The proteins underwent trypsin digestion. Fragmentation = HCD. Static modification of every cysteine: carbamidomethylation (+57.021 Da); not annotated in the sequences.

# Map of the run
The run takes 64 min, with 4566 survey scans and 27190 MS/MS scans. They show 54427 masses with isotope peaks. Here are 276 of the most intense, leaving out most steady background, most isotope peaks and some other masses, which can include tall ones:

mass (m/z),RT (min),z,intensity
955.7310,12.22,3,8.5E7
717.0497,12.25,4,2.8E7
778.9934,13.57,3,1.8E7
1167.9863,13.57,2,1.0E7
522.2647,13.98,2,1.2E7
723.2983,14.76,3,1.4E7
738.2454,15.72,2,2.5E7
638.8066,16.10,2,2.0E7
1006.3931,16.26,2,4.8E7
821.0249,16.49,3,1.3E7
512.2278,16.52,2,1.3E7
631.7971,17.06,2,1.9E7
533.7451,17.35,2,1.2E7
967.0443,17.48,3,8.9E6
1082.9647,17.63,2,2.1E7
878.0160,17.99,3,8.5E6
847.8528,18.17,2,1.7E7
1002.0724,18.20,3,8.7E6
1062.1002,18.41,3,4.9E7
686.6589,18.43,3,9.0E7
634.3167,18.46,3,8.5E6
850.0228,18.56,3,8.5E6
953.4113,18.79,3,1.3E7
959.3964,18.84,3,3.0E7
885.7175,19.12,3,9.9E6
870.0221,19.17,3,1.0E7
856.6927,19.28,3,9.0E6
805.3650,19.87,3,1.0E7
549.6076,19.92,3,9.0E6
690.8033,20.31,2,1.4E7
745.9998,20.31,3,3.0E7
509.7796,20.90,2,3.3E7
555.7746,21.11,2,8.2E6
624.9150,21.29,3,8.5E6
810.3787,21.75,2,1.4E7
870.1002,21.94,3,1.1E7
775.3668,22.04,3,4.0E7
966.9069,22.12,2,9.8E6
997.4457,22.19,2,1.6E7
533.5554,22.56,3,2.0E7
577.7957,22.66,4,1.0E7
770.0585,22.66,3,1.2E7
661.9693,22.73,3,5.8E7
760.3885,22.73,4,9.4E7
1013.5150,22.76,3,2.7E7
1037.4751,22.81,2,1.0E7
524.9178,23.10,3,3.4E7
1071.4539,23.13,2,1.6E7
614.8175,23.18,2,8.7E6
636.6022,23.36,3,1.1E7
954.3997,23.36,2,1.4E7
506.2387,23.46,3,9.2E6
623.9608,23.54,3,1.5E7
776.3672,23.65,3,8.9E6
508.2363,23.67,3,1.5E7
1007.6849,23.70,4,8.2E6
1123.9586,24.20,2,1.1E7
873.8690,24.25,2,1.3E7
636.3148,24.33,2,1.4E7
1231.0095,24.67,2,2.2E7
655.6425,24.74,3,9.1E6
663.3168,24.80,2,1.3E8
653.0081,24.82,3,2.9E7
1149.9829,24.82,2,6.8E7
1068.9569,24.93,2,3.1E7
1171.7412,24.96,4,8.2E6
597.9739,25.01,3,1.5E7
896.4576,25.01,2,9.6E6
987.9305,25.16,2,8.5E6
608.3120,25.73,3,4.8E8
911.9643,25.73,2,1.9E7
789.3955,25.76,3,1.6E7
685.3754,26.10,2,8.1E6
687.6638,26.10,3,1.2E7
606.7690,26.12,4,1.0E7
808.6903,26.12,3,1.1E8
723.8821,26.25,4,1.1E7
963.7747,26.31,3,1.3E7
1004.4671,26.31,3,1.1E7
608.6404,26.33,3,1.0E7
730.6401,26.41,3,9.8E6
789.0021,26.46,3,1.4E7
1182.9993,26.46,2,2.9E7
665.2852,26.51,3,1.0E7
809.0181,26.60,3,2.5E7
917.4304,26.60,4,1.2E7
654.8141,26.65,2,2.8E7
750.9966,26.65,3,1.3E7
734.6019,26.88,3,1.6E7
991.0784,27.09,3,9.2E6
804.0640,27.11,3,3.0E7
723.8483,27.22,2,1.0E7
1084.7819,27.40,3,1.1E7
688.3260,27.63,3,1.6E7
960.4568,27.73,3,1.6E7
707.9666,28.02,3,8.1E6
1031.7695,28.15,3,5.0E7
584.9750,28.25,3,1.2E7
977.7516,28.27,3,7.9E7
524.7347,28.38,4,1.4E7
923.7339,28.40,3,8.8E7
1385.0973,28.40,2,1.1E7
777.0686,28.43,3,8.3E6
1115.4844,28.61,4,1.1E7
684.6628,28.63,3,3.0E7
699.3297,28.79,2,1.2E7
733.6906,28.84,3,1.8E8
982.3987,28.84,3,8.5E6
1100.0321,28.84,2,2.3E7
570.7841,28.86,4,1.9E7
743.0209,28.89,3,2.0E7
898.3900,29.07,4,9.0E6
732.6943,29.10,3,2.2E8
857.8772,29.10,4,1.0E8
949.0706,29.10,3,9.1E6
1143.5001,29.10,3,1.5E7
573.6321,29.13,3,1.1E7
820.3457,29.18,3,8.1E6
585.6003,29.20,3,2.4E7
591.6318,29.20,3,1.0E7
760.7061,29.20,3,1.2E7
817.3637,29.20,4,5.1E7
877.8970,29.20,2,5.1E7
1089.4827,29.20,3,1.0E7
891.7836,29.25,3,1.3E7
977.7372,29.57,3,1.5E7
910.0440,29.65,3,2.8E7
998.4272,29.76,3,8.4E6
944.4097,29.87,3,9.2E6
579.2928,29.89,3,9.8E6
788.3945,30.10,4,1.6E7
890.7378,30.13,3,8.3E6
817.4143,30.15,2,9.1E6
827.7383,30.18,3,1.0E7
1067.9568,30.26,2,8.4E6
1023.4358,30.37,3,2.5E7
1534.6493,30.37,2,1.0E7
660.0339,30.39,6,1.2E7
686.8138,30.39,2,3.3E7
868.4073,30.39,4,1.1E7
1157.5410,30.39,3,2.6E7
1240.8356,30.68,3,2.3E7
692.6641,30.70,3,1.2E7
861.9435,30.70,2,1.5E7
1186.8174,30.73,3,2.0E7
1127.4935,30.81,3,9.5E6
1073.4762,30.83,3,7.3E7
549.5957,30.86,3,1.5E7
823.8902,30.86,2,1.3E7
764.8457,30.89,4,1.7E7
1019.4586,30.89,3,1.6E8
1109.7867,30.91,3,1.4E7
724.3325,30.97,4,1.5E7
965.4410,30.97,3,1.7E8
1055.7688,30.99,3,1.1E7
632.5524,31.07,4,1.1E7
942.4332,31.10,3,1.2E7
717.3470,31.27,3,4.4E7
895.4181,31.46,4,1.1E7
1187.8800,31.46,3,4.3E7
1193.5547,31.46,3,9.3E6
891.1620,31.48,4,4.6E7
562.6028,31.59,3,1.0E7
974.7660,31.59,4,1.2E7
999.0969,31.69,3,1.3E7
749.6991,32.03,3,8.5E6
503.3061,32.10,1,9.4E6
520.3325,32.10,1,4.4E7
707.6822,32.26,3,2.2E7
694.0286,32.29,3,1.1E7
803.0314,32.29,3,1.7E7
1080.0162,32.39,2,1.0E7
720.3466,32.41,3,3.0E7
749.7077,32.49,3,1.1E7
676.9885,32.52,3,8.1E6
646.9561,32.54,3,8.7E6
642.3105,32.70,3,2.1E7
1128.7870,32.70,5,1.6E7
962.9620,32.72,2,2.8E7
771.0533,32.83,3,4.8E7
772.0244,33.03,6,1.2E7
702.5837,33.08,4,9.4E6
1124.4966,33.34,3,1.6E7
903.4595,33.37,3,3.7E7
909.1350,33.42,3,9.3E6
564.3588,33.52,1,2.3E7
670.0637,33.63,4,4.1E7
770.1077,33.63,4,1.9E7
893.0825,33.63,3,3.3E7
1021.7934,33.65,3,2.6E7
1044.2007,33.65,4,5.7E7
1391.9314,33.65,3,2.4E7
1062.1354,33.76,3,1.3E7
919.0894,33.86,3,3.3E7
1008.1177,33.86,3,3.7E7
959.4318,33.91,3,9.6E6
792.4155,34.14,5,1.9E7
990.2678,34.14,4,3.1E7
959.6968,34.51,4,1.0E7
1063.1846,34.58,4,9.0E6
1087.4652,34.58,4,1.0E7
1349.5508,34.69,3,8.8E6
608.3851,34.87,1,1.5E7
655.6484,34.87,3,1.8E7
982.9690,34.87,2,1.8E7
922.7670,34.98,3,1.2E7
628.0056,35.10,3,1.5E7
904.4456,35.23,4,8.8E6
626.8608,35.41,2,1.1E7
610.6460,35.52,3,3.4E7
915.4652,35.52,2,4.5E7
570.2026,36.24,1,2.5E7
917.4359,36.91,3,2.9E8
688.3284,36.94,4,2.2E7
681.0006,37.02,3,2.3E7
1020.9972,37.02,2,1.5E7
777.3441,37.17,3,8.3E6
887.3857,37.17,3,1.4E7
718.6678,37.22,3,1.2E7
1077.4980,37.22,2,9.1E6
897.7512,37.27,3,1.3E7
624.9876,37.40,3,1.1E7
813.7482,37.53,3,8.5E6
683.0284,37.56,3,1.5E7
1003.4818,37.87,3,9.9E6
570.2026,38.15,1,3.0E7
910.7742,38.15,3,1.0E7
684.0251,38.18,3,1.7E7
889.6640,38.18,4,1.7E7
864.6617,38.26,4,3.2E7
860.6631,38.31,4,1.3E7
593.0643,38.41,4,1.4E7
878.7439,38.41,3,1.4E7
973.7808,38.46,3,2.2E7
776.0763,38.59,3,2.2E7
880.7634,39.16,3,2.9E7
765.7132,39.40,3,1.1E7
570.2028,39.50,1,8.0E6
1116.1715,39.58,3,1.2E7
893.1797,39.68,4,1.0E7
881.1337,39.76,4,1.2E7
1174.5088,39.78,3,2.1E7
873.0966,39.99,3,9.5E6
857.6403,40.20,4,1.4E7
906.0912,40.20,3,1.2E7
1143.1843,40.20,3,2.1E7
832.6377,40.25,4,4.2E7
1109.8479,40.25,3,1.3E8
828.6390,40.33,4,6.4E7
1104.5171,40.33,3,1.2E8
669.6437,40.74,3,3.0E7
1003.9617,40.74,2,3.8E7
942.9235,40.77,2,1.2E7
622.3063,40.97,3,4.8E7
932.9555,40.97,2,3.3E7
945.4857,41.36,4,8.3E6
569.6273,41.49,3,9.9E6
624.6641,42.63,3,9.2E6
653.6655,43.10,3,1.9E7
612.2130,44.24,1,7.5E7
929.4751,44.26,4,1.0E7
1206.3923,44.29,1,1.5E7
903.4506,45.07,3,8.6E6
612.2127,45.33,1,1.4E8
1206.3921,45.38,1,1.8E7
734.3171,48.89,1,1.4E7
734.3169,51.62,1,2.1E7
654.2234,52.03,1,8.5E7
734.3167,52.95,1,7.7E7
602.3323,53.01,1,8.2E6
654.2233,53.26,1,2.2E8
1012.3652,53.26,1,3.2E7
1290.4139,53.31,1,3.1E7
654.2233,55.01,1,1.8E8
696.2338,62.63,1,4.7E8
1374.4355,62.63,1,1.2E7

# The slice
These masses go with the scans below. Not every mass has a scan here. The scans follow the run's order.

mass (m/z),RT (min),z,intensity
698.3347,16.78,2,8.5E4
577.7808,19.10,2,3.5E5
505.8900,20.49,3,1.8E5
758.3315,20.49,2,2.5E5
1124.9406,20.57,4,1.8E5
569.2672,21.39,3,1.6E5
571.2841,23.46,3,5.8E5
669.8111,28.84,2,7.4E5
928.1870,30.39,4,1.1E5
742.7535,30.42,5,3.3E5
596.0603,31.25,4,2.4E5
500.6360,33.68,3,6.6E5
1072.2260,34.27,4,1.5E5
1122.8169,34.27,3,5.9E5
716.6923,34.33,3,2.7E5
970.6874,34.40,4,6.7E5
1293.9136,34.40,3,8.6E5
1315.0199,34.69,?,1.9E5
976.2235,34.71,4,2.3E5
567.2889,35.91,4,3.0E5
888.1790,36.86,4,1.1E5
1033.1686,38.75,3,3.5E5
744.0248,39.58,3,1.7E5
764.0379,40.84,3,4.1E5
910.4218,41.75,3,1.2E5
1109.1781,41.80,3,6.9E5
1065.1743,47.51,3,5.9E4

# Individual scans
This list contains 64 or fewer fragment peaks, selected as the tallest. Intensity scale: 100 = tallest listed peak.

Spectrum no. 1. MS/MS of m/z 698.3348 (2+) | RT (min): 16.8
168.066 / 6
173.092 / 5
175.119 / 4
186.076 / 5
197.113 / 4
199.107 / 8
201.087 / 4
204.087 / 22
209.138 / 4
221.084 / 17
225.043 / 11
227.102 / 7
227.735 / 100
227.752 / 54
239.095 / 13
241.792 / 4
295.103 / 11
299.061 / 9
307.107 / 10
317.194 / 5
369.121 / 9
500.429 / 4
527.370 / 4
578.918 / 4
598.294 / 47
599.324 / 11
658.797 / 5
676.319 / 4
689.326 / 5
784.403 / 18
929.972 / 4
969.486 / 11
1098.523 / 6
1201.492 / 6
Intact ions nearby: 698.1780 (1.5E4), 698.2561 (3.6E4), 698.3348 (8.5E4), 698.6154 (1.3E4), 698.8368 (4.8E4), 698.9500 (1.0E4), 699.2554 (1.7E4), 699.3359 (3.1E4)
Peak labels:
y1+ +R: 175.119
y3+ +AA: 317.194
y6+ +GPQ: 599.324
y8+ +GQ: 784.403
y10+ +GQ: 969.486
y11+ +E: 1098.523
y12++ +P: 598.294
b2+ +EA: 201.087
a2+: 173.092
p-H2O++: 689.326
Peptide candidates:
1. EAPEGQGQGPQAAR	0.99

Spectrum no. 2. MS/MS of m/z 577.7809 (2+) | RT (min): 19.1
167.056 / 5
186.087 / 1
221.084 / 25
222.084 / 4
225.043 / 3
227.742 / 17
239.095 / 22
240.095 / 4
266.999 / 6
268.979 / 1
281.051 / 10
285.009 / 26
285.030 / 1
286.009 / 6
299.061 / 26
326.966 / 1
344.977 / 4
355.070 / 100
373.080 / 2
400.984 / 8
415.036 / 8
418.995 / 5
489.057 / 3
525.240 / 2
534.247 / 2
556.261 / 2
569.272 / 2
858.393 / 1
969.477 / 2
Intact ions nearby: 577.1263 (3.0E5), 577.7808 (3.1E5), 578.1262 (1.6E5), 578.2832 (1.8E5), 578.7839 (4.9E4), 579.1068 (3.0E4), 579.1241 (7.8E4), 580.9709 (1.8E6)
Peak labels:
y9+: 969.477
b2+ +GQ: 186.087
p-NH3++: 569.272
Peptide candidates:
1. GQGDASNLHQK	0.25

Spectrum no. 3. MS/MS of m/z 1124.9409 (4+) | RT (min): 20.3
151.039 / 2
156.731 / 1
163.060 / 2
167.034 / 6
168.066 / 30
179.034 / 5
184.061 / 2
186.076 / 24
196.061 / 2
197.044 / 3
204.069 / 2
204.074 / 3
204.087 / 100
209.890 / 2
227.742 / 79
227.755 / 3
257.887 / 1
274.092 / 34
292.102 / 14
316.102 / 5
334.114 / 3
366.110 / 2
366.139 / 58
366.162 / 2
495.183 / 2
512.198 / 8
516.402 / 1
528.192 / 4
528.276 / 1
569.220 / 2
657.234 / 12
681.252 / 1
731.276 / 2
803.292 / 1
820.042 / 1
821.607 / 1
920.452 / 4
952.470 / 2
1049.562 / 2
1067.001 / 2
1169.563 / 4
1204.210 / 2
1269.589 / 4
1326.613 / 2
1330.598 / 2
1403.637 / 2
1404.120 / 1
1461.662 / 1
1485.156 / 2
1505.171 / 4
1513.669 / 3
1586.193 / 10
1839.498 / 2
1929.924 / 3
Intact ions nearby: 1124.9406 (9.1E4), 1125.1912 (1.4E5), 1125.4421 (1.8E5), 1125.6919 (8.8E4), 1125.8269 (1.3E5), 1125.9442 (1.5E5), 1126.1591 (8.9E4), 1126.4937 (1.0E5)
Peak labels: nothing assigned
Peptide candidates: unknown

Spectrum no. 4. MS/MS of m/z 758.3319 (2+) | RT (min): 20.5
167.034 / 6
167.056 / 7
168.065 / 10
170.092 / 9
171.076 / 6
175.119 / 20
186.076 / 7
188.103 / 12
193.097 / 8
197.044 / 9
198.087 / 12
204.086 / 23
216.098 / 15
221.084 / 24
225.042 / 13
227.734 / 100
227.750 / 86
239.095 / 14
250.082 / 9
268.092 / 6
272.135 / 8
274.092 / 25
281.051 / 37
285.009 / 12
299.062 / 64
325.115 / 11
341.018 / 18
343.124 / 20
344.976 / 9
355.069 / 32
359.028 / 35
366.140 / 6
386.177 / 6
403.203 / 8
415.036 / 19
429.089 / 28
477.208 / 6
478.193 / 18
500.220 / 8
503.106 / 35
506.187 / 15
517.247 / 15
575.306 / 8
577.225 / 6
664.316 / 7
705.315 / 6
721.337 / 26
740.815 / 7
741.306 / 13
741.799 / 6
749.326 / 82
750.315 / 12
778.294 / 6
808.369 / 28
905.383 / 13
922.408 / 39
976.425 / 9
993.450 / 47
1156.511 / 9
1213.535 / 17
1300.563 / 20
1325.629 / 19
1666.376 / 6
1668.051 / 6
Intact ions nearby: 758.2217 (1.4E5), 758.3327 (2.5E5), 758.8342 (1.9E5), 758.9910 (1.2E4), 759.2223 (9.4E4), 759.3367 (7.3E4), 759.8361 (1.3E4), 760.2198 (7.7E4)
Peak labels:
y1+ +R: 175.119
y3+ +NN: 403.203
y4+ +N: 517.247
y5+ +F: 664.316
y6+ +G: 721.337
y7+ +S: 808.369
y8+ +N: 922.408
y9+ +A: 993.450
y10+ +Y: 1156.511
y11+ +G: 1213.535
y12+ +S: 1300.563
b2+ +QS: 216.098
y2-NH3+: 272.135
y3-NH3+: 386.177
y4-NH3+: 500.220
y8-NH3+: 905.383
y9-NH3+: 976.425
b2-H2O+: 198.087
b4-NH3+: 343.124
b5-NH3+: 506.187
b6-NH3+: 577.225
b8-NH3+: 778.294
a2+: 188.103
p-H2O++: 749.326
Peptide candidates:
1. QSSGYANSGFNNNR	0.99

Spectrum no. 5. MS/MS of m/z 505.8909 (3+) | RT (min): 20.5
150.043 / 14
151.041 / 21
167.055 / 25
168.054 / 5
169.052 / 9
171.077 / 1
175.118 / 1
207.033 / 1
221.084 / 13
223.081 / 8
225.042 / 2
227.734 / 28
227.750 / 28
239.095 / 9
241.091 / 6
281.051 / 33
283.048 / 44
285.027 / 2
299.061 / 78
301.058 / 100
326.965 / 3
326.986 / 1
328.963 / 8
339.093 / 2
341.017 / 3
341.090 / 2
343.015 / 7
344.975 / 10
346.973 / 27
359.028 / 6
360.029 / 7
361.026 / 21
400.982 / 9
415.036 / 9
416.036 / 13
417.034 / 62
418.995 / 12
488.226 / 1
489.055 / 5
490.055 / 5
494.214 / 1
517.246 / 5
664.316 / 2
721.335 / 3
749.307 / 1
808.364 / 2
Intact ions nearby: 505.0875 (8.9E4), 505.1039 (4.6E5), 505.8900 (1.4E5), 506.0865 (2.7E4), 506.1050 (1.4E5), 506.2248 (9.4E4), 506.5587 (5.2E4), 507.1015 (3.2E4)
Same neutral mass as scan 4, at another charge and at about the same time. Recurring here: scan 4's y1+, y4+, y5+, y6+ and y7+.
Peak labels:
y1+ +R: 175.118
y4+ +NNN: 517.246
y5+ +F: 664.316
y6+ +G: 721.335
y7+ +S: 808.364
y9-H2O++: 488.226
Peptide candidates:
1. QSSGYANSGFNNNR	0.90

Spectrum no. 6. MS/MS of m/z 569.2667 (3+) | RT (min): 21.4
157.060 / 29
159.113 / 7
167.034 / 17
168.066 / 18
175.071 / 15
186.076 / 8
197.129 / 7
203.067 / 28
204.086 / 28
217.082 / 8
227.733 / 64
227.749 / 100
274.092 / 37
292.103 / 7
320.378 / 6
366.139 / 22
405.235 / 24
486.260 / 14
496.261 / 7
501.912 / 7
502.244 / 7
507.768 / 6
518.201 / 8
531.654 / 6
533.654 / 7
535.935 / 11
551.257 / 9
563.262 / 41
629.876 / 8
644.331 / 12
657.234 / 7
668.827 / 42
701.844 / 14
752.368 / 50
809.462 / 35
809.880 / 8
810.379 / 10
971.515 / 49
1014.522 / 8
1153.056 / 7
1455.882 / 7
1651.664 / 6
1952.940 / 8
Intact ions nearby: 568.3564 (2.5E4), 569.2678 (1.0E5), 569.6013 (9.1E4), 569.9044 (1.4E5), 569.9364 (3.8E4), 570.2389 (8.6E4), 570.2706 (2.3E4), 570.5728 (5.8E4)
Peak labels:
y9+: 1014.522
y9++: 507.768
y12++ +SSV: 644.331
y13++ +D: 701.844
y14++ +T: 752.368
y14+++: 501.912
y15++ +D: 809.880
b2+ +SD: 203.067
a2+: 175.071
p-H2O+++: 563.262
y14+++ isotope: 502.244
y15++ isotope: 810.379
Peptide candidates:
1. SDTDSSVHVQVETSSK	0.90

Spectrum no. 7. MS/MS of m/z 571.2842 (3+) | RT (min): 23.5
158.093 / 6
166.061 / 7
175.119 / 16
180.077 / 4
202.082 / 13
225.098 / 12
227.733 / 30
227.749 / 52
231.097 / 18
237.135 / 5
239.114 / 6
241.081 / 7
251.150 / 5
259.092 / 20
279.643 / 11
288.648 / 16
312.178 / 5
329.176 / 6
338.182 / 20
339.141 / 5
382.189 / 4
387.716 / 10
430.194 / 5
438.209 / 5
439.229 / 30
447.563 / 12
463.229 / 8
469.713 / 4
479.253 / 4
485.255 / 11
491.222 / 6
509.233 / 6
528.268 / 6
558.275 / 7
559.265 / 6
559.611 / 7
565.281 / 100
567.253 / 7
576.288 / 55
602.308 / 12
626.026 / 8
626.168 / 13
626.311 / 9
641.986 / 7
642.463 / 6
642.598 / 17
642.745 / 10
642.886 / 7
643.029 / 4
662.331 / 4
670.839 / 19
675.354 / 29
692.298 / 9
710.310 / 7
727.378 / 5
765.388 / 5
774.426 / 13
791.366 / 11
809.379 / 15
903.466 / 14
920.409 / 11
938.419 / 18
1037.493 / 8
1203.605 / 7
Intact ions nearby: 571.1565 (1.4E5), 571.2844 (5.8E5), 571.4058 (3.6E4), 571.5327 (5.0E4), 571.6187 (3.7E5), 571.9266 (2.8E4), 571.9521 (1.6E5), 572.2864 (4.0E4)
Peak labels:
y1+ +R: 175.119
y2+ +Y: 338.182
y3+ +T: 439.229
y4+ +H: 576.288
y4++: 288.648
y5+ +V: 675.354
y6+ +V: 774.426
y6++: 387.716
y7+ +E: 903.466
y10+ +SNV: 1203.605
y10++: 602.308
y11++ +H: 670.839
y11+++: 447.563
y12++ +I: 727.378
y12+++: 485.255
y13+++ +E: 528.268
b2+ +EE: 259.092
b4+ +IH: 509.233
b6+ +SN: 710.310
b7+ +V: 809.379
b8+ +E: 938.419
b8++: 469.713
b9+ +V: 1037.493
y1-NH3+: 158.093
y4-H2O+: 558.275
y4-NH3+: 559.265
y4-H2O++: 279.643
y5-H2O++: 329.176
y11-NH3++: 662.331
b2-H2O+: 241.081
b4-H2O+: 491.222
b6-H2O+: 692.298
b7-H2O+: 791.366
b8-H2O+: 920.409
a2+: 231.097
p-H2O+++: 565.281
int SN: 202.082
int HS: 225.098
int VH: 237.135
int HT: 239.114
int IH: 251.150
int HSN: 339.141
int SNVE: 430.194
int HSNV: 438.209
Peptide candidates:
1. EEIHSNVEVVHTYR	0.99

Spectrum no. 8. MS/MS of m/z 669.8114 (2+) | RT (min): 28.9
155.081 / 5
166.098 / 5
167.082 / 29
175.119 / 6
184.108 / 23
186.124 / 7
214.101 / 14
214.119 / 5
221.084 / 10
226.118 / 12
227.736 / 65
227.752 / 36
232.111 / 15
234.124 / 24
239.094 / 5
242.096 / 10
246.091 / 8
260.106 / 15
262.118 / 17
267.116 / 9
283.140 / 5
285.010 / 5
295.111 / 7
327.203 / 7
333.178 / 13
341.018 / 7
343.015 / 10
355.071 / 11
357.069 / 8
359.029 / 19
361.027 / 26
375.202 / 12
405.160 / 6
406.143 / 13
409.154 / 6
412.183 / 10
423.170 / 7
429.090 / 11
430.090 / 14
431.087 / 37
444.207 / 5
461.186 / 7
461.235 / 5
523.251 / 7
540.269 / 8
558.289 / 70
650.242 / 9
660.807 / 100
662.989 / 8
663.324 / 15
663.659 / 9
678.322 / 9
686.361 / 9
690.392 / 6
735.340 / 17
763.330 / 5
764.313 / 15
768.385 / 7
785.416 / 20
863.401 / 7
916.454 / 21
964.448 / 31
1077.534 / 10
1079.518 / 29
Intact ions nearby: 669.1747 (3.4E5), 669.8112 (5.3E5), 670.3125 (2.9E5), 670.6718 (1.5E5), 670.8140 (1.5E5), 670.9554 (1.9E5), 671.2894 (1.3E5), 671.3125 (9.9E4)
Peak labels:
y3+ +GEK: 333.178
y4+ +Q: 461.235
y5+ +P: 558.289
y7+ +NL: 785.416
y8+ +M: 916.454
y9+ +Y: 1079.518
y9++: 540.269
b2+ +QM: 260.106
b3+ +Y: 423.170
y4-NH3+: 444.207
y7-NH3+: 768.385
b2-H2O+: 242.096
b3-H2O+: 405.160
b3-NH3+: 406.143
b5-H2O+: 650.242
b6-H2O+: 763.330
b6-NH3+: 764.313
a2+: 232.111
p-H2O++: 660.807
int PQG: 283.140
int YMN: 409.154
int PQGE: 412.183
Peptide candidates:
1. QMYMNLPQGEK	0.99

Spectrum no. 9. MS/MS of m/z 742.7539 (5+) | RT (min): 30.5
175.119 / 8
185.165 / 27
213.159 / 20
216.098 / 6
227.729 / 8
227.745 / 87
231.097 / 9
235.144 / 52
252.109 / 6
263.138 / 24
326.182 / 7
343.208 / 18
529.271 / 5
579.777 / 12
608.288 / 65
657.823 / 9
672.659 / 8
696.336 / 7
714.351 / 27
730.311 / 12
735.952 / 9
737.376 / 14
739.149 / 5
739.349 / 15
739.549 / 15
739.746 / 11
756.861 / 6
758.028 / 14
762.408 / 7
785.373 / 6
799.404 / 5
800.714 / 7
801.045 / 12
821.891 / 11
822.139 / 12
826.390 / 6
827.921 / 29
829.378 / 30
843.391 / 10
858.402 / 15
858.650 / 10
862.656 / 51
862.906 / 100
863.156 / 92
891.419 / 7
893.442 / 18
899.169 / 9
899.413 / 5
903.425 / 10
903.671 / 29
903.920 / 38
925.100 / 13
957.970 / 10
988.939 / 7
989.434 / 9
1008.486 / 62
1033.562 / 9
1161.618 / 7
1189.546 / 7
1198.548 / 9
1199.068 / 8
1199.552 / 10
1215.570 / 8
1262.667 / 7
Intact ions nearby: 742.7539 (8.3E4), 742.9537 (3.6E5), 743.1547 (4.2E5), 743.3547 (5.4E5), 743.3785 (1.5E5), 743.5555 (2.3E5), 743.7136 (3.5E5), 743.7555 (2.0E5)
Peak labels:
y1+ +R: 175.119
y3+ +PA: 343.208
y5+ +GE: 529.271
y7+ +GQ: 714.351
y8+ +N[Deamidated]: 829.378
y12++: 579.777
y13+ +G: 1215.570
y13++: 608.288
y14++ +V: 657.823
y23+++: 758.028
y24+++ +Q: 800.714
y27+++ +NAS: 891.419
y28+++ +T: 925.100
y30+++ +HI: 1008.486
b2+ +VY: 263.138
b21++: 1198.548
y3-NH3+: 326.182
y7-H2O+: 696.336
y19-H2O++: 843.391
b21-H2O++: 1189.546
a2+: 235.144
p-H2O^5: 739.149
p-NH3^5: 739.349
p-NH3^5 isotope: 739.549
p-NH3^5 2nd isotope: 739.746
y24+++ isotope: 801.045
Peptide candidates:
1. VYYFNHITNASQWERPSGGSTVGGGSKN[Deamidated]GQGEPAR	0.90

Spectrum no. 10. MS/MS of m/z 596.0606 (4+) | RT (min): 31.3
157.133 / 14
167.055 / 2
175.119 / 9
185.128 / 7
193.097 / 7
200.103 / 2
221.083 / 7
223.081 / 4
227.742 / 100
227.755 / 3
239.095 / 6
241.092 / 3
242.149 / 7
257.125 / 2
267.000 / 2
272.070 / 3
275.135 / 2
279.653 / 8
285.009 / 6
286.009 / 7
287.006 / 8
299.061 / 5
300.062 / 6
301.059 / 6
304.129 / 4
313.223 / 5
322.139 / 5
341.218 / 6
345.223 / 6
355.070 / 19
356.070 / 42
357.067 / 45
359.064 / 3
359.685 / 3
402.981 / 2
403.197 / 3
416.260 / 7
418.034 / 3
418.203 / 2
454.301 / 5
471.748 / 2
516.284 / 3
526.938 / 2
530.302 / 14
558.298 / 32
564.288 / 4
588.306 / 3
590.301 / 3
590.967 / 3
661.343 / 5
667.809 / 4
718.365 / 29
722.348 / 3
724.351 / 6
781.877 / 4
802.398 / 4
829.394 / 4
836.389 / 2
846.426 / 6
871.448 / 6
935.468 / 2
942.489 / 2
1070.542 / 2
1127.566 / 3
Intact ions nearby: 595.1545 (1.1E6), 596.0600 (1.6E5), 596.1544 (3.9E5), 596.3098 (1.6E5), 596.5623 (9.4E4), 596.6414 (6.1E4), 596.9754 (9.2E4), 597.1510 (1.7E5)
Peak labels:
y1+ +R: 175.119
y5+: 558.298
y5++: 279.653
y15++: 846.426
b3+ +GYT: 322.139
b3-H2O+: 304.129
b4-H2O+: 403.197
b5-H2O+: 516.284
a2+: 193.097
Peptide candidates:
1. GYTVLGVEGHVQEVQQVPASQR	0.60

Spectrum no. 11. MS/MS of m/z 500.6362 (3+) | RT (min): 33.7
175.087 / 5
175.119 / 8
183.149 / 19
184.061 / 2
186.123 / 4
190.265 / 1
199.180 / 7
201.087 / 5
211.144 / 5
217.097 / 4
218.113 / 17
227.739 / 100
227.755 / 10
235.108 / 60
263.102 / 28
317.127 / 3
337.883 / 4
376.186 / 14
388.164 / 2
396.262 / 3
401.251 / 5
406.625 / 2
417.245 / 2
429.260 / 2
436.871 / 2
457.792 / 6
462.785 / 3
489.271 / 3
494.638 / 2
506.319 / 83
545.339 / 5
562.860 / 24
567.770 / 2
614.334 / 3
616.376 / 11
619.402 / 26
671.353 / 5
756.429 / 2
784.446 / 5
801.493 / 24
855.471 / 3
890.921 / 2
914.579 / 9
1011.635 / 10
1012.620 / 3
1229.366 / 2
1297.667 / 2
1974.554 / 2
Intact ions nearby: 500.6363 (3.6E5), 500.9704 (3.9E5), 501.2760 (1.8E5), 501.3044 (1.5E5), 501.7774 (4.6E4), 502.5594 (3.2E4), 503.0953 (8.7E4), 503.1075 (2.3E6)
Peak labels:
y1+ +R: 175.119
y3+ +IE: 417.245
y4+ +K: 545.339
y5+ +A: 616.376
y7+ +GK: 801.493
y7++: 401.251
y8+ +I: 914.579
y8++: 457.792
y9+ +P: 1011.635
y9++: 506.319
y10++ +I: 562.860
y11++ +L: 619.402
b2+ +DF: 263.102
b3+ +L: 376.186
b4+ +I: 489.271
b7+ +PIG: 756.429
a2+: 235.108
int IP-CO: 183.149
int GK: 186.123
int IP: 211.144
int PIGK: 396.262
Peptide candidates:
1. DFLIPIGKAKIER	0.99

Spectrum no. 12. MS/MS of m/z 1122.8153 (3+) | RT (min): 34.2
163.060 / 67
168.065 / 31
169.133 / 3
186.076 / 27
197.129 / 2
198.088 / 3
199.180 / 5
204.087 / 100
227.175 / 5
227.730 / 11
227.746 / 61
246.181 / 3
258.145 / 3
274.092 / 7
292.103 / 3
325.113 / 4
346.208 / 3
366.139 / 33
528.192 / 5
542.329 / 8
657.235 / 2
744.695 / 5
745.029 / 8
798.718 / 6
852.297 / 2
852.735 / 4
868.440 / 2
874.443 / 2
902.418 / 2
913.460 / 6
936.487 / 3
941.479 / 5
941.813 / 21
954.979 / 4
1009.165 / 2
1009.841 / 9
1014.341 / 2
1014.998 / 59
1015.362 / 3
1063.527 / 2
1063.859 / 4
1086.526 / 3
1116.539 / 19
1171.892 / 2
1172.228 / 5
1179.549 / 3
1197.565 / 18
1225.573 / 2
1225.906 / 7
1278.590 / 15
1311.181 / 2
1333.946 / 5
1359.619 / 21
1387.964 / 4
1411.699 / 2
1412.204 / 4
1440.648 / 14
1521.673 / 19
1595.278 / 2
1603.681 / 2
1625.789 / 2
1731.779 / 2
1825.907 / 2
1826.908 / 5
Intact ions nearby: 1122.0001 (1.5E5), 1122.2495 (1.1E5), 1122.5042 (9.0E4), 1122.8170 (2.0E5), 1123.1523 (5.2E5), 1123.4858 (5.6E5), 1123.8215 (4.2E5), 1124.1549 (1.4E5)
Peak labels:
y2+ +VK: 246.181
b2+ +LL: 227.175
b7+: 913.460
b9+ +EH: 1179.549
a2+: 199.180
oxonium HexNAc-2H2O: 168.065
oxonium HexNAc-H2O: 186.076
oxonium HexNAc: 204.087
oxonium HexHexNAc: 366.139
oxonium Hex2HexNAc: 528.192
Y2+++: 744.695
Y3+++: 798.718
Y4+++: 852.735
Y1++: 1014.998
Y2++: 1116.539
Y3++: 1197.565
Y4++: 1278.590
Y5++: 1359.619
Y0+: 1825.907
Y2+++ isotope: 745.029
Y0+ isotope: 1826.908
Peptide candidates:
1. LLFFDNYEHNTSVVK, glycosylated (about 1541 Da of glycan, composition uncertain)	0.90

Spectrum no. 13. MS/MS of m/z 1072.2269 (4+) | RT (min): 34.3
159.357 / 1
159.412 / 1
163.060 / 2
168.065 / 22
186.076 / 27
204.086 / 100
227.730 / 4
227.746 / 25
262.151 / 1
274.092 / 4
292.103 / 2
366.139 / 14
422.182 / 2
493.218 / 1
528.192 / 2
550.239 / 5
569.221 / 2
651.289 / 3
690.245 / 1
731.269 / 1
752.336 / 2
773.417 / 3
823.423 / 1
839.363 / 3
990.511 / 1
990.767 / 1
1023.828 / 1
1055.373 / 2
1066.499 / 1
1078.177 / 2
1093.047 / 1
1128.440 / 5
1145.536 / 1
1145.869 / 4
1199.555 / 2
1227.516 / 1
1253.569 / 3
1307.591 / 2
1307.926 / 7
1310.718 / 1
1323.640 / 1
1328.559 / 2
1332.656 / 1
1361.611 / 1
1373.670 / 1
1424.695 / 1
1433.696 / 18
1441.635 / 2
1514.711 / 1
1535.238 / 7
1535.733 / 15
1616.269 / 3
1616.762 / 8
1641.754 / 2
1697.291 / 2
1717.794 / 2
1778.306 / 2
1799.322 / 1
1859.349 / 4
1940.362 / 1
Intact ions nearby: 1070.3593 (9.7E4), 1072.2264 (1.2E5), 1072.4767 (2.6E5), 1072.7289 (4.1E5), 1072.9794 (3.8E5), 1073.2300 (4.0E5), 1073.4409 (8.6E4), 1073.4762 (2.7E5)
Peak labels:
y2+ +SR: 262.151
y3+ +C: 422.182
y4+ +A: 493.218
y5+ +G: 550.239
y6+ +T: 651.289
y7+ +T: 752.336
y8+ +S: 839.363
y10+ +CE: 1128.440
y11+ +V: 1227.516
y12+ +T: 1328.559
y13+ +L: 1441.635
y15+ +SI: 1641.754
oxonium HexNAc-2H2O: 168.065
oxonium HexNAc-H2O: 186.076
oxonium HexNAc: 204.086
oxonium HexHexNAc: 366.139
oxonium Hex2HexNAc: 528.192
Y2+++: 1023.828
Y1++: 1433.696
Y2++: 1535.238
Y3++: 1616.269
Y4++: 1697.291
Y5++: 1778.306
Y2++ isotope: 1535.733
Y3++ isotope: 1616.762
Peptide candidates:
1. WLNRPQNISILTVCESTTGACSR plus an N-glycan near 1623 Da; its composition is open	0.90

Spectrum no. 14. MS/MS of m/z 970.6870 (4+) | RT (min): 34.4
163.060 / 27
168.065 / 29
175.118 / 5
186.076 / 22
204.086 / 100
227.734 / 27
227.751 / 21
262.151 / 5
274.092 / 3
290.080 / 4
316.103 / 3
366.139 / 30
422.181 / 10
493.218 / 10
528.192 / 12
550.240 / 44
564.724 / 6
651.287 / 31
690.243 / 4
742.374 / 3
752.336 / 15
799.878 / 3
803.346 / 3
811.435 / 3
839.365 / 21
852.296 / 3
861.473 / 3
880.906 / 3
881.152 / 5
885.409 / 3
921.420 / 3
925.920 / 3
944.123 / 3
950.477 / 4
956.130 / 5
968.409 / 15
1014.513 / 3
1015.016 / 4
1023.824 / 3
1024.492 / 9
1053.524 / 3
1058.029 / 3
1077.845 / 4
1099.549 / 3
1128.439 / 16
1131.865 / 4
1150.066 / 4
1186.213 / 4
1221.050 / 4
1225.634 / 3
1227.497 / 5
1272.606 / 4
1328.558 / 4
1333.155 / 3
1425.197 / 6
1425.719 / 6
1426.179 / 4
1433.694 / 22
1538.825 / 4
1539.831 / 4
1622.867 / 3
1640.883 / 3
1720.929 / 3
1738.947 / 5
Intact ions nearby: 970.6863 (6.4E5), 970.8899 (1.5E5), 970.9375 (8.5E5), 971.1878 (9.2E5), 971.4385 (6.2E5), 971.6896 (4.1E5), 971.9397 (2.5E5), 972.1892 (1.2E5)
Peak labels:
y1+ +R: 175.118
y2+ +S: 262.151
y3+ +C: 422.181
y4+ +A: 493.218
y5+ +G: 550.240
y6+ +T: 651.287
y7+ +T: 752.336
y8+ +S: 839.365
y9+ +E: 968.409
y10+ +C: 1128.439
y10++: 564.724
y11+ +V: 1227.497
y12+ +T: 1328.558
oxonium HexNAc-2H2O: 168.065
oxonium HexNAc-H2O: 186.076
oxonium HexNAc: 204.086
oxonium HexHexNAc: 366.139
oxonium Hex2HexNAc: 528.192
Y1+++: 956.130
Y2+++: 1023.824
Y3+++: 1077.845
Y4+++: 1131.865
Y1++: 1433.694
int CE: 290.080
Peptide candidates:
1. WLNRPQN[Glycan:HexNAc2Hex5]ISILTVCESTTGACSR	0.90

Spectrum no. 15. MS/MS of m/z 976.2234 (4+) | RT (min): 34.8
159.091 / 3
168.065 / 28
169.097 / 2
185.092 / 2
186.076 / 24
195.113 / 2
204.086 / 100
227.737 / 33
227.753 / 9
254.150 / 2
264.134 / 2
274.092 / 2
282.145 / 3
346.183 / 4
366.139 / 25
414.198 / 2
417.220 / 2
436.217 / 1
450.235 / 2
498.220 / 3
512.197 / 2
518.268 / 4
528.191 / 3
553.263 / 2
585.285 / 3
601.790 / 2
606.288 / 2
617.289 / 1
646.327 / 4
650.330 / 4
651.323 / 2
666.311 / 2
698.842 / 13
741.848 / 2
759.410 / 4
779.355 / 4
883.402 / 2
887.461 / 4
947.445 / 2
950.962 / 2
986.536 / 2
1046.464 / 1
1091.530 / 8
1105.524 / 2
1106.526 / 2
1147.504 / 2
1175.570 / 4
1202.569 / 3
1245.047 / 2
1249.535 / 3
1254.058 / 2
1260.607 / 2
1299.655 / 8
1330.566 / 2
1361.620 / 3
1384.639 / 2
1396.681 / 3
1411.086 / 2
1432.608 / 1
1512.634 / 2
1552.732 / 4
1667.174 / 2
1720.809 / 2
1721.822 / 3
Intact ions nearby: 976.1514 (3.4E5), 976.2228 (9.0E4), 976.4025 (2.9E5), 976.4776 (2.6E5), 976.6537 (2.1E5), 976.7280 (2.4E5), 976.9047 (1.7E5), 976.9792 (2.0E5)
Peak labels:
y4+: 346.183
y5+ +A: 417.220
y6+ +T: 518.268
y7+ +Q: 646.327
y8+ +L: 759.410
y9+ +Q: 887.461
y10+ +V: 986.536
y13+ +PSE: 1299.655
y13++: 650.330
y19++: 950.962
y22++ +PPS: 1091.530
y24++ +PA: 1175.570
b5+: 606.288
b13+: 1384.639
b15+ +PA: 1552.732
b17+ +PA: 1720.809
a2+: 264.134
b17+ isotope: 1721.822
Peptide candidates:
1. QYLNSPPSPGVEDPAPAPPSPGVCTSPSEVQLQTAGGGR	0.90
Probably co-isolated: AAEAAASAYYNPGNPHNVYMPTSQPPPPPYYPPEDK (4+, m/z 976.20): b5+ 414.198, y5+ 585.285, y9+ 1105.524, y10+ 1202.569, y12+ 1396.681

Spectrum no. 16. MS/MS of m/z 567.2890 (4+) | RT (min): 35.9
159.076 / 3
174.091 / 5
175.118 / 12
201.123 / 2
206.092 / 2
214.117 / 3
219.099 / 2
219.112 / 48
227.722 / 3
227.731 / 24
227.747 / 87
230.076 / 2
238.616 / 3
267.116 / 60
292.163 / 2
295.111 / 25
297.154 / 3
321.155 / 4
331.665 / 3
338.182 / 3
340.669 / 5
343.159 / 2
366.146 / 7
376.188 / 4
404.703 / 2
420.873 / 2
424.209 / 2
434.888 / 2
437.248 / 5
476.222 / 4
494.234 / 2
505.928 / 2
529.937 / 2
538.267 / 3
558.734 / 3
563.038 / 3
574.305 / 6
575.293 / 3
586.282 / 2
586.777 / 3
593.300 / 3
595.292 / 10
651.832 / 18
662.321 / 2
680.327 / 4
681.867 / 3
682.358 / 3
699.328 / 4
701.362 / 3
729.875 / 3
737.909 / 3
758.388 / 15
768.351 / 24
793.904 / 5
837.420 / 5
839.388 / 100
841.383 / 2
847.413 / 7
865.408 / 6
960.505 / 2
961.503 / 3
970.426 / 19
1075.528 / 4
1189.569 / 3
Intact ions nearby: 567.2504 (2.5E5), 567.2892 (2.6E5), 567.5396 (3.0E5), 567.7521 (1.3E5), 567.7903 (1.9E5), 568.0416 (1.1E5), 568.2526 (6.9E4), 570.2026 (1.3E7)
Peak labels:
y1+ +R: 175.118
y3+ +YV: 437.248
y4+ +H: 574.305
y6+ +SW: 847.413
y6++: 424.209
y7+ +L: 960.505
y8+ +D: 1075.528
y8++: 538.267
y9+ +N: 1189.569
y9++: 595.292
y10++ +L: 651.832
y10+++: 434.888
y11++ +V: 701.362
y12++ +G: 729.875
y13++ +G: 758.388
y13+++: 505.928
y14++ +A: 793.904
y15++ +S: 837.420
b5+: 494.234
b6+ +V: 593.300
b6++: 297.154
b7+ +S: 680.327
b7++: 340.669
b8++ +A: 376.188
b9++ +G: 404.703
b10+ +G: 865.408
y9-H2O++: 586.282
y9-NH3++: 586.777
b5-H2O+: 476.222
b5-H2O++: 238.616
b6-H2O+: 575.293
b7-H2O+: 662.321
b7-H2O++: 331.665
p-NH3++++: 563.038
int GGV: 214.117
int LND: 343.159
y7+ isotope: 961.503
Peptide candidates:
1. PGHTTVSAGGVLNDLSWHYVR	0.90

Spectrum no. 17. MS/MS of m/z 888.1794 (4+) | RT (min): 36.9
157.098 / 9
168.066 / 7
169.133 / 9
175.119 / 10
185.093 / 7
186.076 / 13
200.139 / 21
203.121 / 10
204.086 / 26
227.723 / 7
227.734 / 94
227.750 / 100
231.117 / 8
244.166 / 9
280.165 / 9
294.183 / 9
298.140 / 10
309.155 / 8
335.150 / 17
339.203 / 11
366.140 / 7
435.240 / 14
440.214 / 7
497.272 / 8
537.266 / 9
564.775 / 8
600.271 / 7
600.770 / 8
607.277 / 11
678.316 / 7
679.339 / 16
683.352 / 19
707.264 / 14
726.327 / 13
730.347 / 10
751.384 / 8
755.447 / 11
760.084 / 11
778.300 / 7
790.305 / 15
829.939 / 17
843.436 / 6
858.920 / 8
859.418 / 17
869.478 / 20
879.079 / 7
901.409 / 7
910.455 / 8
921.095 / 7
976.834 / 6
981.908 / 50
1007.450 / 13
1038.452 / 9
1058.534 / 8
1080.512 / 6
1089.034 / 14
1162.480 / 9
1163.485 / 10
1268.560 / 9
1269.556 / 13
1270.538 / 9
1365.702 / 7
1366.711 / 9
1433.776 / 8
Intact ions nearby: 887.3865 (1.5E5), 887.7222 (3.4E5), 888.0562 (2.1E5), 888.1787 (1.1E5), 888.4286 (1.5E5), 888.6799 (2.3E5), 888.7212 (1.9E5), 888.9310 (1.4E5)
Peak labels:
y1+ +R: 175.119
y6+: 607.277
y7+ +A: 678.316
y10+ +NNT: 1007.450
y18++: 858.920
y22++: 1089.034
b9+: 901.409
y22-NH3++: 1080.512
a2+: 200.139
Peptide candidates:
1. NIPGFNNSGNISSAPVTYPSIGAQGVNNTASGSNSR	0.60

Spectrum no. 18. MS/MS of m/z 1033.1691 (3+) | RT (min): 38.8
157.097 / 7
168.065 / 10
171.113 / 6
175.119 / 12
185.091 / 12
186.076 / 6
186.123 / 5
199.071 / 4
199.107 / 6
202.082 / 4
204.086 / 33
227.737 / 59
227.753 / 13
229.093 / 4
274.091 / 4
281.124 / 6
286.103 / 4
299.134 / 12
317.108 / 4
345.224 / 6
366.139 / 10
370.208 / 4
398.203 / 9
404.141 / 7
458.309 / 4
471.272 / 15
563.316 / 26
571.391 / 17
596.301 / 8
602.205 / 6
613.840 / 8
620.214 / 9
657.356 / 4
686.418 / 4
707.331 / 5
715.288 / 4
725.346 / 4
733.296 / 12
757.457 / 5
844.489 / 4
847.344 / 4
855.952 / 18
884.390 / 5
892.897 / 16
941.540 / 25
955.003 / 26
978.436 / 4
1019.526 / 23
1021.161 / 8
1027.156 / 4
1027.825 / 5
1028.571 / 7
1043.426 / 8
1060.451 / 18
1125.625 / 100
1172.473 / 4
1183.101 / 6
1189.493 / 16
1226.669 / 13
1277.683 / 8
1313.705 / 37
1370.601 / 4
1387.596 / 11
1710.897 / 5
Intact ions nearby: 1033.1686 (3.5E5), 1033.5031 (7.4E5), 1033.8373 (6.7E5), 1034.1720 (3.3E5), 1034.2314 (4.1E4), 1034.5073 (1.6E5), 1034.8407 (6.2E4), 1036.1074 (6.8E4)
Peak labels:
y1+ +R: 175.119
y3+ +GL: 345.224
y4+ +L: 458.309
y5+ +L: 571.391
y6+ +D: 686.418
y7+ +A: 757.457
y8+ +S: 844.489
y9+ +P: 941.540
y9++: 471.272
y10+ +S: 1028.571
y11+ +P: 1125.625
y11++: 563.316
y12+ +T: 1226.669
y12++: 613.840
y13+ +S: 1313.705
y13++: 657.356
y17+: 1710.897
y17++: 855.952
y19++ +PT: 955.003
y20++ +E: 1019.526
y24++: 1183.101
b6+: 620.214
b7+ +I: 733.296
b8+ +N: 847.344
b11+ +GGV: 1060.451
b12+ +E: 1189.493
b14+ +PT: 1387.596
b2-H2O+: 199.071
b3-H2O+: 286.103
b6-H2O+: 602.205
b7-H2O+: 715.288
b11-NH3+: 1043.426
b12-NH3+: 1172.473
p-H2O+++: 1027.156
int GV: 157.097
int LG: 171.113
int PS: 185.091
int PT: 199.107
int SN: 202.082
int NGG: 229.093
int PSN-H2O: 281.124
int PSN: 299.134
int SND: 317.108
int PSNV: 398.203
int SSND: 404.141
int PTPSNV: 596.301
Peptide candidates:
1. DTSSNDINGGVEPTPSNVSTPSPSADLLGLR	0.99

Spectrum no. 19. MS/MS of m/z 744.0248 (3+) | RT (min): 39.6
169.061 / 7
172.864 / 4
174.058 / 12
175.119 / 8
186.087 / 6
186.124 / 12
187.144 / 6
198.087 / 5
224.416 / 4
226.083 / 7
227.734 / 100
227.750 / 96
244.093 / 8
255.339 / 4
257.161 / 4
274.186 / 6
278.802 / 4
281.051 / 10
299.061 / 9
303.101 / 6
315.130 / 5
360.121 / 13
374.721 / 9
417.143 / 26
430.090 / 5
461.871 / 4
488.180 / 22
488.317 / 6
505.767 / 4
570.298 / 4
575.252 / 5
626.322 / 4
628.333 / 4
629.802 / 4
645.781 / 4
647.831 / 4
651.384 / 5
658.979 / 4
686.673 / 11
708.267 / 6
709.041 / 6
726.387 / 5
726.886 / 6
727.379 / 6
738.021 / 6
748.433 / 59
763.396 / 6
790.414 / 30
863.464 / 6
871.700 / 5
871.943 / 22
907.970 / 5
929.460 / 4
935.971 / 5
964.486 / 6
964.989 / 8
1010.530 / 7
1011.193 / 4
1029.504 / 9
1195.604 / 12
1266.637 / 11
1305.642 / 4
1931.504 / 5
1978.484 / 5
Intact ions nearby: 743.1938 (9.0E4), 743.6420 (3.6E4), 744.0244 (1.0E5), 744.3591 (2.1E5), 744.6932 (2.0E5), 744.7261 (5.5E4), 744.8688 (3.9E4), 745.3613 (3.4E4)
Peak labels:
y1+ +R: 175.119
y2+ +V: 274.186
y4+ +TL: 488.317
y5+ +Y: 651.384
y6+ +P: 748.433
y6++: 374.721
y7+ +D: 863.464
y8+ +F: 1010.530
y8++: 505.767
y11+ +GGA: 1195.604
y12+ +A: 1266.637
y14++ +GK: 726.387
y16++ +GA: 790.414
y17++ +Y: 871.943
y19++ +GA: 935.971
y20++ +G: 964.486
b1+ +[Acetyl]-M: 174.058
b2+ +E: 303.101
b3+ +G: 360.121
b4+ +G: 417.143
b5+ +A: 488.180
b7+ +YG: 708.267
b13++: 575.252
y2-NH3+: 257.161
p-H2O+++: 738.021
int GGA: 186.087
int GK: 186.124
int EGG-H2O: 226.083
int EGG: 244.093
int EGGA: 315.130
y14++ isotope: 726.886
y20++ isotope: 964.989
Peptide candidates:
1. [Acetyl]-MEGGAYGAGKAGGAFDPYTLVR	0.99

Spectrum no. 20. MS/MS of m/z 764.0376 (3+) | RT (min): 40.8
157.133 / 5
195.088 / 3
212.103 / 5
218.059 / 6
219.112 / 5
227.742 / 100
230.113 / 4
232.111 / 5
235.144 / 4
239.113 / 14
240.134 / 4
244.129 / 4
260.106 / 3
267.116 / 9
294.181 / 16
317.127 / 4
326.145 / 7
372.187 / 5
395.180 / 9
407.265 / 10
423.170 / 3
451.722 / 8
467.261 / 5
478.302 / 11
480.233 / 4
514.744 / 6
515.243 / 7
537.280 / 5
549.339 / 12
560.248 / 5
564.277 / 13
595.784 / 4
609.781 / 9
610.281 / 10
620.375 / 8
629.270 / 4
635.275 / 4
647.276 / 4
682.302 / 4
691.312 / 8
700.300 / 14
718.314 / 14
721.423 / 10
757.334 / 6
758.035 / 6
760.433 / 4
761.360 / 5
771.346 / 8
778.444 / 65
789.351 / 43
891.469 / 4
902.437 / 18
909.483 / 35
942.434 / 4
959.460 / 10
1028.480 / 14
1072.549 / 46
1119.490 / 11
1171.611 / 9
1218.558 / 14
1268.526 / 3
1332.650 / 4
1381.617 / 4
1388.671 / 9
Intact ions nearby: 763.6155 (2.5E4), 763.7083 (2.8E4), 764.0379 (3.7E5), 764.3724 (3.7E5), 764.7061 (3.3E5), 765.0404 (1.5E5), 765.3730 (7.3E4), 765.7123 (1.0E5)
Peak labels:
y2+ +FK: 294.181
y3+ +L: 407.265
y4+ +A: 478.302
y5+ +A: 549.339
y6+ +A: 620.375
y7+ +T: 721.423
y8+ +G: 778.444
y9+ +M: 909.483
y10+ +Y: 1072.549
y11+ +V: 1171.611
y13+ +GC: 1388.671
b2+ +TH: 239.113
b3+ +S: 326.145
b6+ +YGT: 647.276
b7+ +A: 718.314
b8+ +A: 789.351
b8++: 395.180
b9+ +I: 902.437
b9++: 451.722
b10+ +G: 959.460
b10++: 480.233
b11+ +C: 1119.490
b11++: 560.248
b12+ +V: 1218.558
b12++: 609.781
b13+ +Y: 1381.617
b13++: 691.312
y8-H2O+: 760.433
y9-H2O+: 891.469
b6-H2O+: 629.270
b7-H2O+: 700.300
b8-H2O+: 771.346
b13-H2O++: 682.302
a8+: 761.360
p-H2O+++: 758.035
int GTA-H2O: 212.103
int GC: 218.059
int GTA: 230.113
int CV-CO: 232.111
int TAA: 244.129
int CV: 260.106
int GCV: 317.127
int CVY: 423.170
b12++ isotope: 610.281
Peptide candidates:
1. THSYGTAAIGCVYMGTAAALFK	0.99

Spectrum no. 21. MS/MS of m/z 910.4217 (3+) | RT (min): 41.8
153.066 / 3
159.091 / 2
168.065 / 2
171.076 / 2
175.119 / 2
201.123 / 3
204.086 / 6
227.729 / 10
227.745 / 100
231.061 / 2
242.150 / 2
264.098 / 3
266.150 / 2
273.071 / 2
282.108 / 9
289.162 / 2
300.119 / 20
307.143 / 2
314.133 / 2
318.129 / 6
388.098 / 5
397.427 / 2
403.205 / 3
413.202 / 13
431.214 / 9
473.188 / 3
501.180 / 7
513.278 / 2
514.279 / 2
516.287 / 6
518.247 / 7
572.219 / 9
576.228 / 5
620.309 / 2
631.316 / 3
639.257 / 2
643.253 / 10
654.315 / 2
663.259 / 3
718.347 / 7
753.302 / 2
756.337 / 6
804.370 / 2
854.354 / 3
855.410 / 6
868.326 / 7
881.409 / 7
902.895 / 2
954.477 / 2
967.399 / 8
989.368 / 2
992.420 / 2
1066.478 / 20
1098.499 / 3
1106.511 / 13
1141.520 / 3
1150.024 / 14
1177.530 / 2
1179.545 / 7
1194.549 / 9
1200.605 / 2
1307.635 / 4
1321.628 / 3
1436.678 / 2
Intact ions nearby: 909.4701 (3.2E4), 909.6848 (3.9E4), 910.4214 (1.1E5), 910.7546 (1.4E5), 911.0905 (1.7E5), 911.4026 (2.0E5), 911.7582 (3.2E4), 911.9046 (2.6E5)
Peak labels:
y1+ +R: 175.119
y2+ +N: 289.162
y3+ +N: 403.205
y4+ +I: 516.287
y5+ +D: 631.316
y6+ +S: 718.347
y7+ +Y: 881.409
y10+ +QGQ: 1194.549
y11+ +I: 1307.635
y11++: 654.315
y12+ +E: 1436.678
y19++: 1106.511
y20++ +S: 1150.024
b3+ +[Acetyl]-SST: 318.129
b4+ +L: 431.214
b5+ +S: 518.247
y10-NH3+: 1177.530
y20-NH3++: 1141.520
b3-H2O+: 300.119
b4-H2O+: 413.202
int PTD: 314.133
int PTDFD: 576.228
int PTDFDS: 663.259
Peptide candidates:
1. [Acetyl]-SSTLSPTDFDSLEIQGQYSDINNR	0.99

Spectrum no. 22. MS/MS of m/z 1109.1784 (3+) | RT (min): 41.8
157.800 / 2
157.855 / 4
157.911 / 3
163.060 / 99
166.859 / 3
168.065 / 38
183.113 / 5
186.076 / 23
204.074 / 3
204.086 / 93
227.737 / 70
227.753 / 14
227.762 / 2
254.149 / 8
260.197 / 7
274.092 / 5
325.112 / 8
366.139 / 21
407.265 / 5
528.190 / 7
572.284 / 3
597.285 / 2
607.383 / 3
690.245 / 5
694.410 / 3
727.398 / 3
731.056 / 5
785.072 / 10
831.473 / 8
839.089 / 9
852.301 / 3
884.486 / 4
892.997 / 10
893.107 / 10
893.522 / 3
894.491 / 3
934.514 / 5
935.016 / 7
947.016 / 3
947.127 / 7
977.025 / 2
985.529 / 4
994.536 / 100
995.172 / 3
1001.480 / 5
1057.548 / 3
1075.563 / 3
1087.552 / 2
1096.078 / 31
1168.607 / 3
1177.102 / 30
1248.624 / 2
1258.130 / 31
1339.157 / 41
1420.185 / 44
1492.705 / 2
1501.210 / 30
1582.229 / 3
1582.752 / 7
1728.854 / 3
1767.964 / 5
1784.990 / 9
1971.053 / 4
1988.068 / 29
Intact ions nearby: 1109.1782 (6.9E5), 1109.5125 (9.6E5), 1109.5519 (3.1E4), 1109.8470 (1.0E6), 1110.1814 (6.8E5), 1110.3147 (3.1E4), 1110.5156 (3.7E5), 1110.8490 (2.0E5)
Peak labels:
y2+ +LK: 260.197
y3+ +F: 407.265
y5+ +SI: 607.383
y6+ +S: 694.410
y7+ +H: 831.473
b7+: 727.398
b2-H2O+: 183.113
b3-H2O+: 254.149
b6-NH3+: 597.285
b12-NH3+: 1248.624
oxonium HexNAc-2H2O: 168.065
oxonium HexNAc-H2O: 186.076
oxonium HexNAc: 204.086
oxonium HexHexNAc: 366.139
oxonium Hex2HexNAc: 528.190
Y2+++: 731.056
Y3+++: 785.072
Y4+++: 839.089
Y0++: 892.997
Y5+++: 893.107
Y1++: 994.536
Y2++: 1096.078
Y3++: 1177.102
Y4++: 1258.130
Y5++: 1339.157
Y0+: 1784.990
Y1+: 1988.068
Peptide candidates:
1. LSALDNLLNHSSIFLK, glycosylated (about 1541 Da of glycan, composition uncertain)	0.90

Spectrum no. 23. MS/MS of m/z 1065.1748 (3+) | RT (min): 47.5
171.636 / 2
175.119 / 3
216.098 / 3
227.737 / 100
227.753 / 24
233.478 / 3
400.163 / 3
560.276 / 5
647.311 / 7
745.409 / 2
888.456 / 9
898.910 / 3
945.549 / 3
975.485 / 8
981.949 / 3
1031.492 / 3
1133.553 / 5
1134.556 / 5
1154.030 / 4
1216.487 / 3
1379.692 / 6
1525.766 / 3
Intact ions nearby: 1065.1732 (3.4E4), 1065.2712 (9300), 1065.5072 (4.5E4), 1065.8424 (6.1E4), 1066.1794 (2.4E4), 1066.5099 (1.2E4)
Peak labels:
y1+ +R: 175.119
y4+ +QQE: 560.276
y5+ +S: 647.311
y8+ +GAL: 888.456
y9+ +S: 975.485
y11+ +SA: 1133.553
y13+ +FV: 1379.692
b4+: 400.163
b12+: 1216.487
int ASG: 216.098
y11+ isotope: 1134.556
Peptide candidates:
1. CAPAVDGDSQSQGLIDSIFVSASGALSQQER	0.90

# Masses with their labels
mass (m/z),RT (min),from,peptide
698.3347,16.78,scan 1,EAPEGQGQGPQAAR
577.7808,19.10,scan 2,GQGDASNLHQK (only a guess)
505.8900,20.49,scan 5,QSSGYANSGFNNNR
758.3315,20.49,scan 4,QSSGYANSGFNNNR
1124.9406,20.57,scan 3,unlabelled
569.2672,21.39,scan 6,SDTDSSVHVQVETSSK
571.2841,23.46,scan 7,EEIHSNVEVVHTYR
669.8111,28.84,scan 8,QMYMNLPQGEK
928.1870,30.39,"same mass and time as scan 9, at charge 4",VYYFNHITNASQWERPSGGSTVGGGSKN[Deamidated]GQGEPAR
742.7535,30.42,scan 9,VYYFNHITNASQWERPSGGSTVGGGSKN[Deamidated]GQGEPAR
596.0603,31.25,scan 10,GYTVLGVEGHVQEVQQVPASQR (uncertain)
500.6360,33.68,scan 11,DFLIPIGKAKIER
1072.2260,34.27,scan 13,WLNRPQNISILTVCESTTGACSR carrying about 1623 Da of N-glycan of unsettled composition
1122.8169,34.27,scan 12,"LLFFDNYEHNTSVVK, glycosylated (about 1541 Da of glycan, composition uncertain)"
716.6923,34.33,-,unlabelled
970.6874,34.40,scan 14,WLNRPQN[Glycan:HexNAc2Hex5]ISILTVCESTTGACSR
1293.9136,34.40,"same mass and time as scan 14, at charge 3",WLNRPQN[Glycan:HexNAc2Hex5]ISILTVCESTTGACSR
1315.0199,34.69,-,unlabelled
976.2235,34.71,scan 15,QYLNSPPSPGVEDPAPAPPSPGVCTSPSEVQLQTAGGGR
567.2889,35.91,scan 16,PGHTTVSAGGVLNDLSWHYVR
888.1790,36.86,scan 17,NIPGFNNSGNISSAPVTYPSIGAQGVNNTASGSNSR (uncertain)
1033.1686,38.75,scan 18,DTSSNDINGGVEPTPSNVSTPSPSADLLGLR
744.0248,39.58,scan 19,[Acetyl]-MEGGAYGAGKAGGAFDPYTLVR
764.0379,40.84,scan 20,THSYGTAAIGCVYMGTAAALFK
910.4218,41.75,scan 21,[Acetyl]-SSTLSPTDFDSLEIQGQYSDINNR
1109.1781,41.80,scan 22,LSALDNLLNHSSIFLK carrying about 1541 Da of N-glycan of unsettled composition
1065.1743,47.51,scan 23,CAPAVDGDSQSQGLIDSIFVSASGALSQQER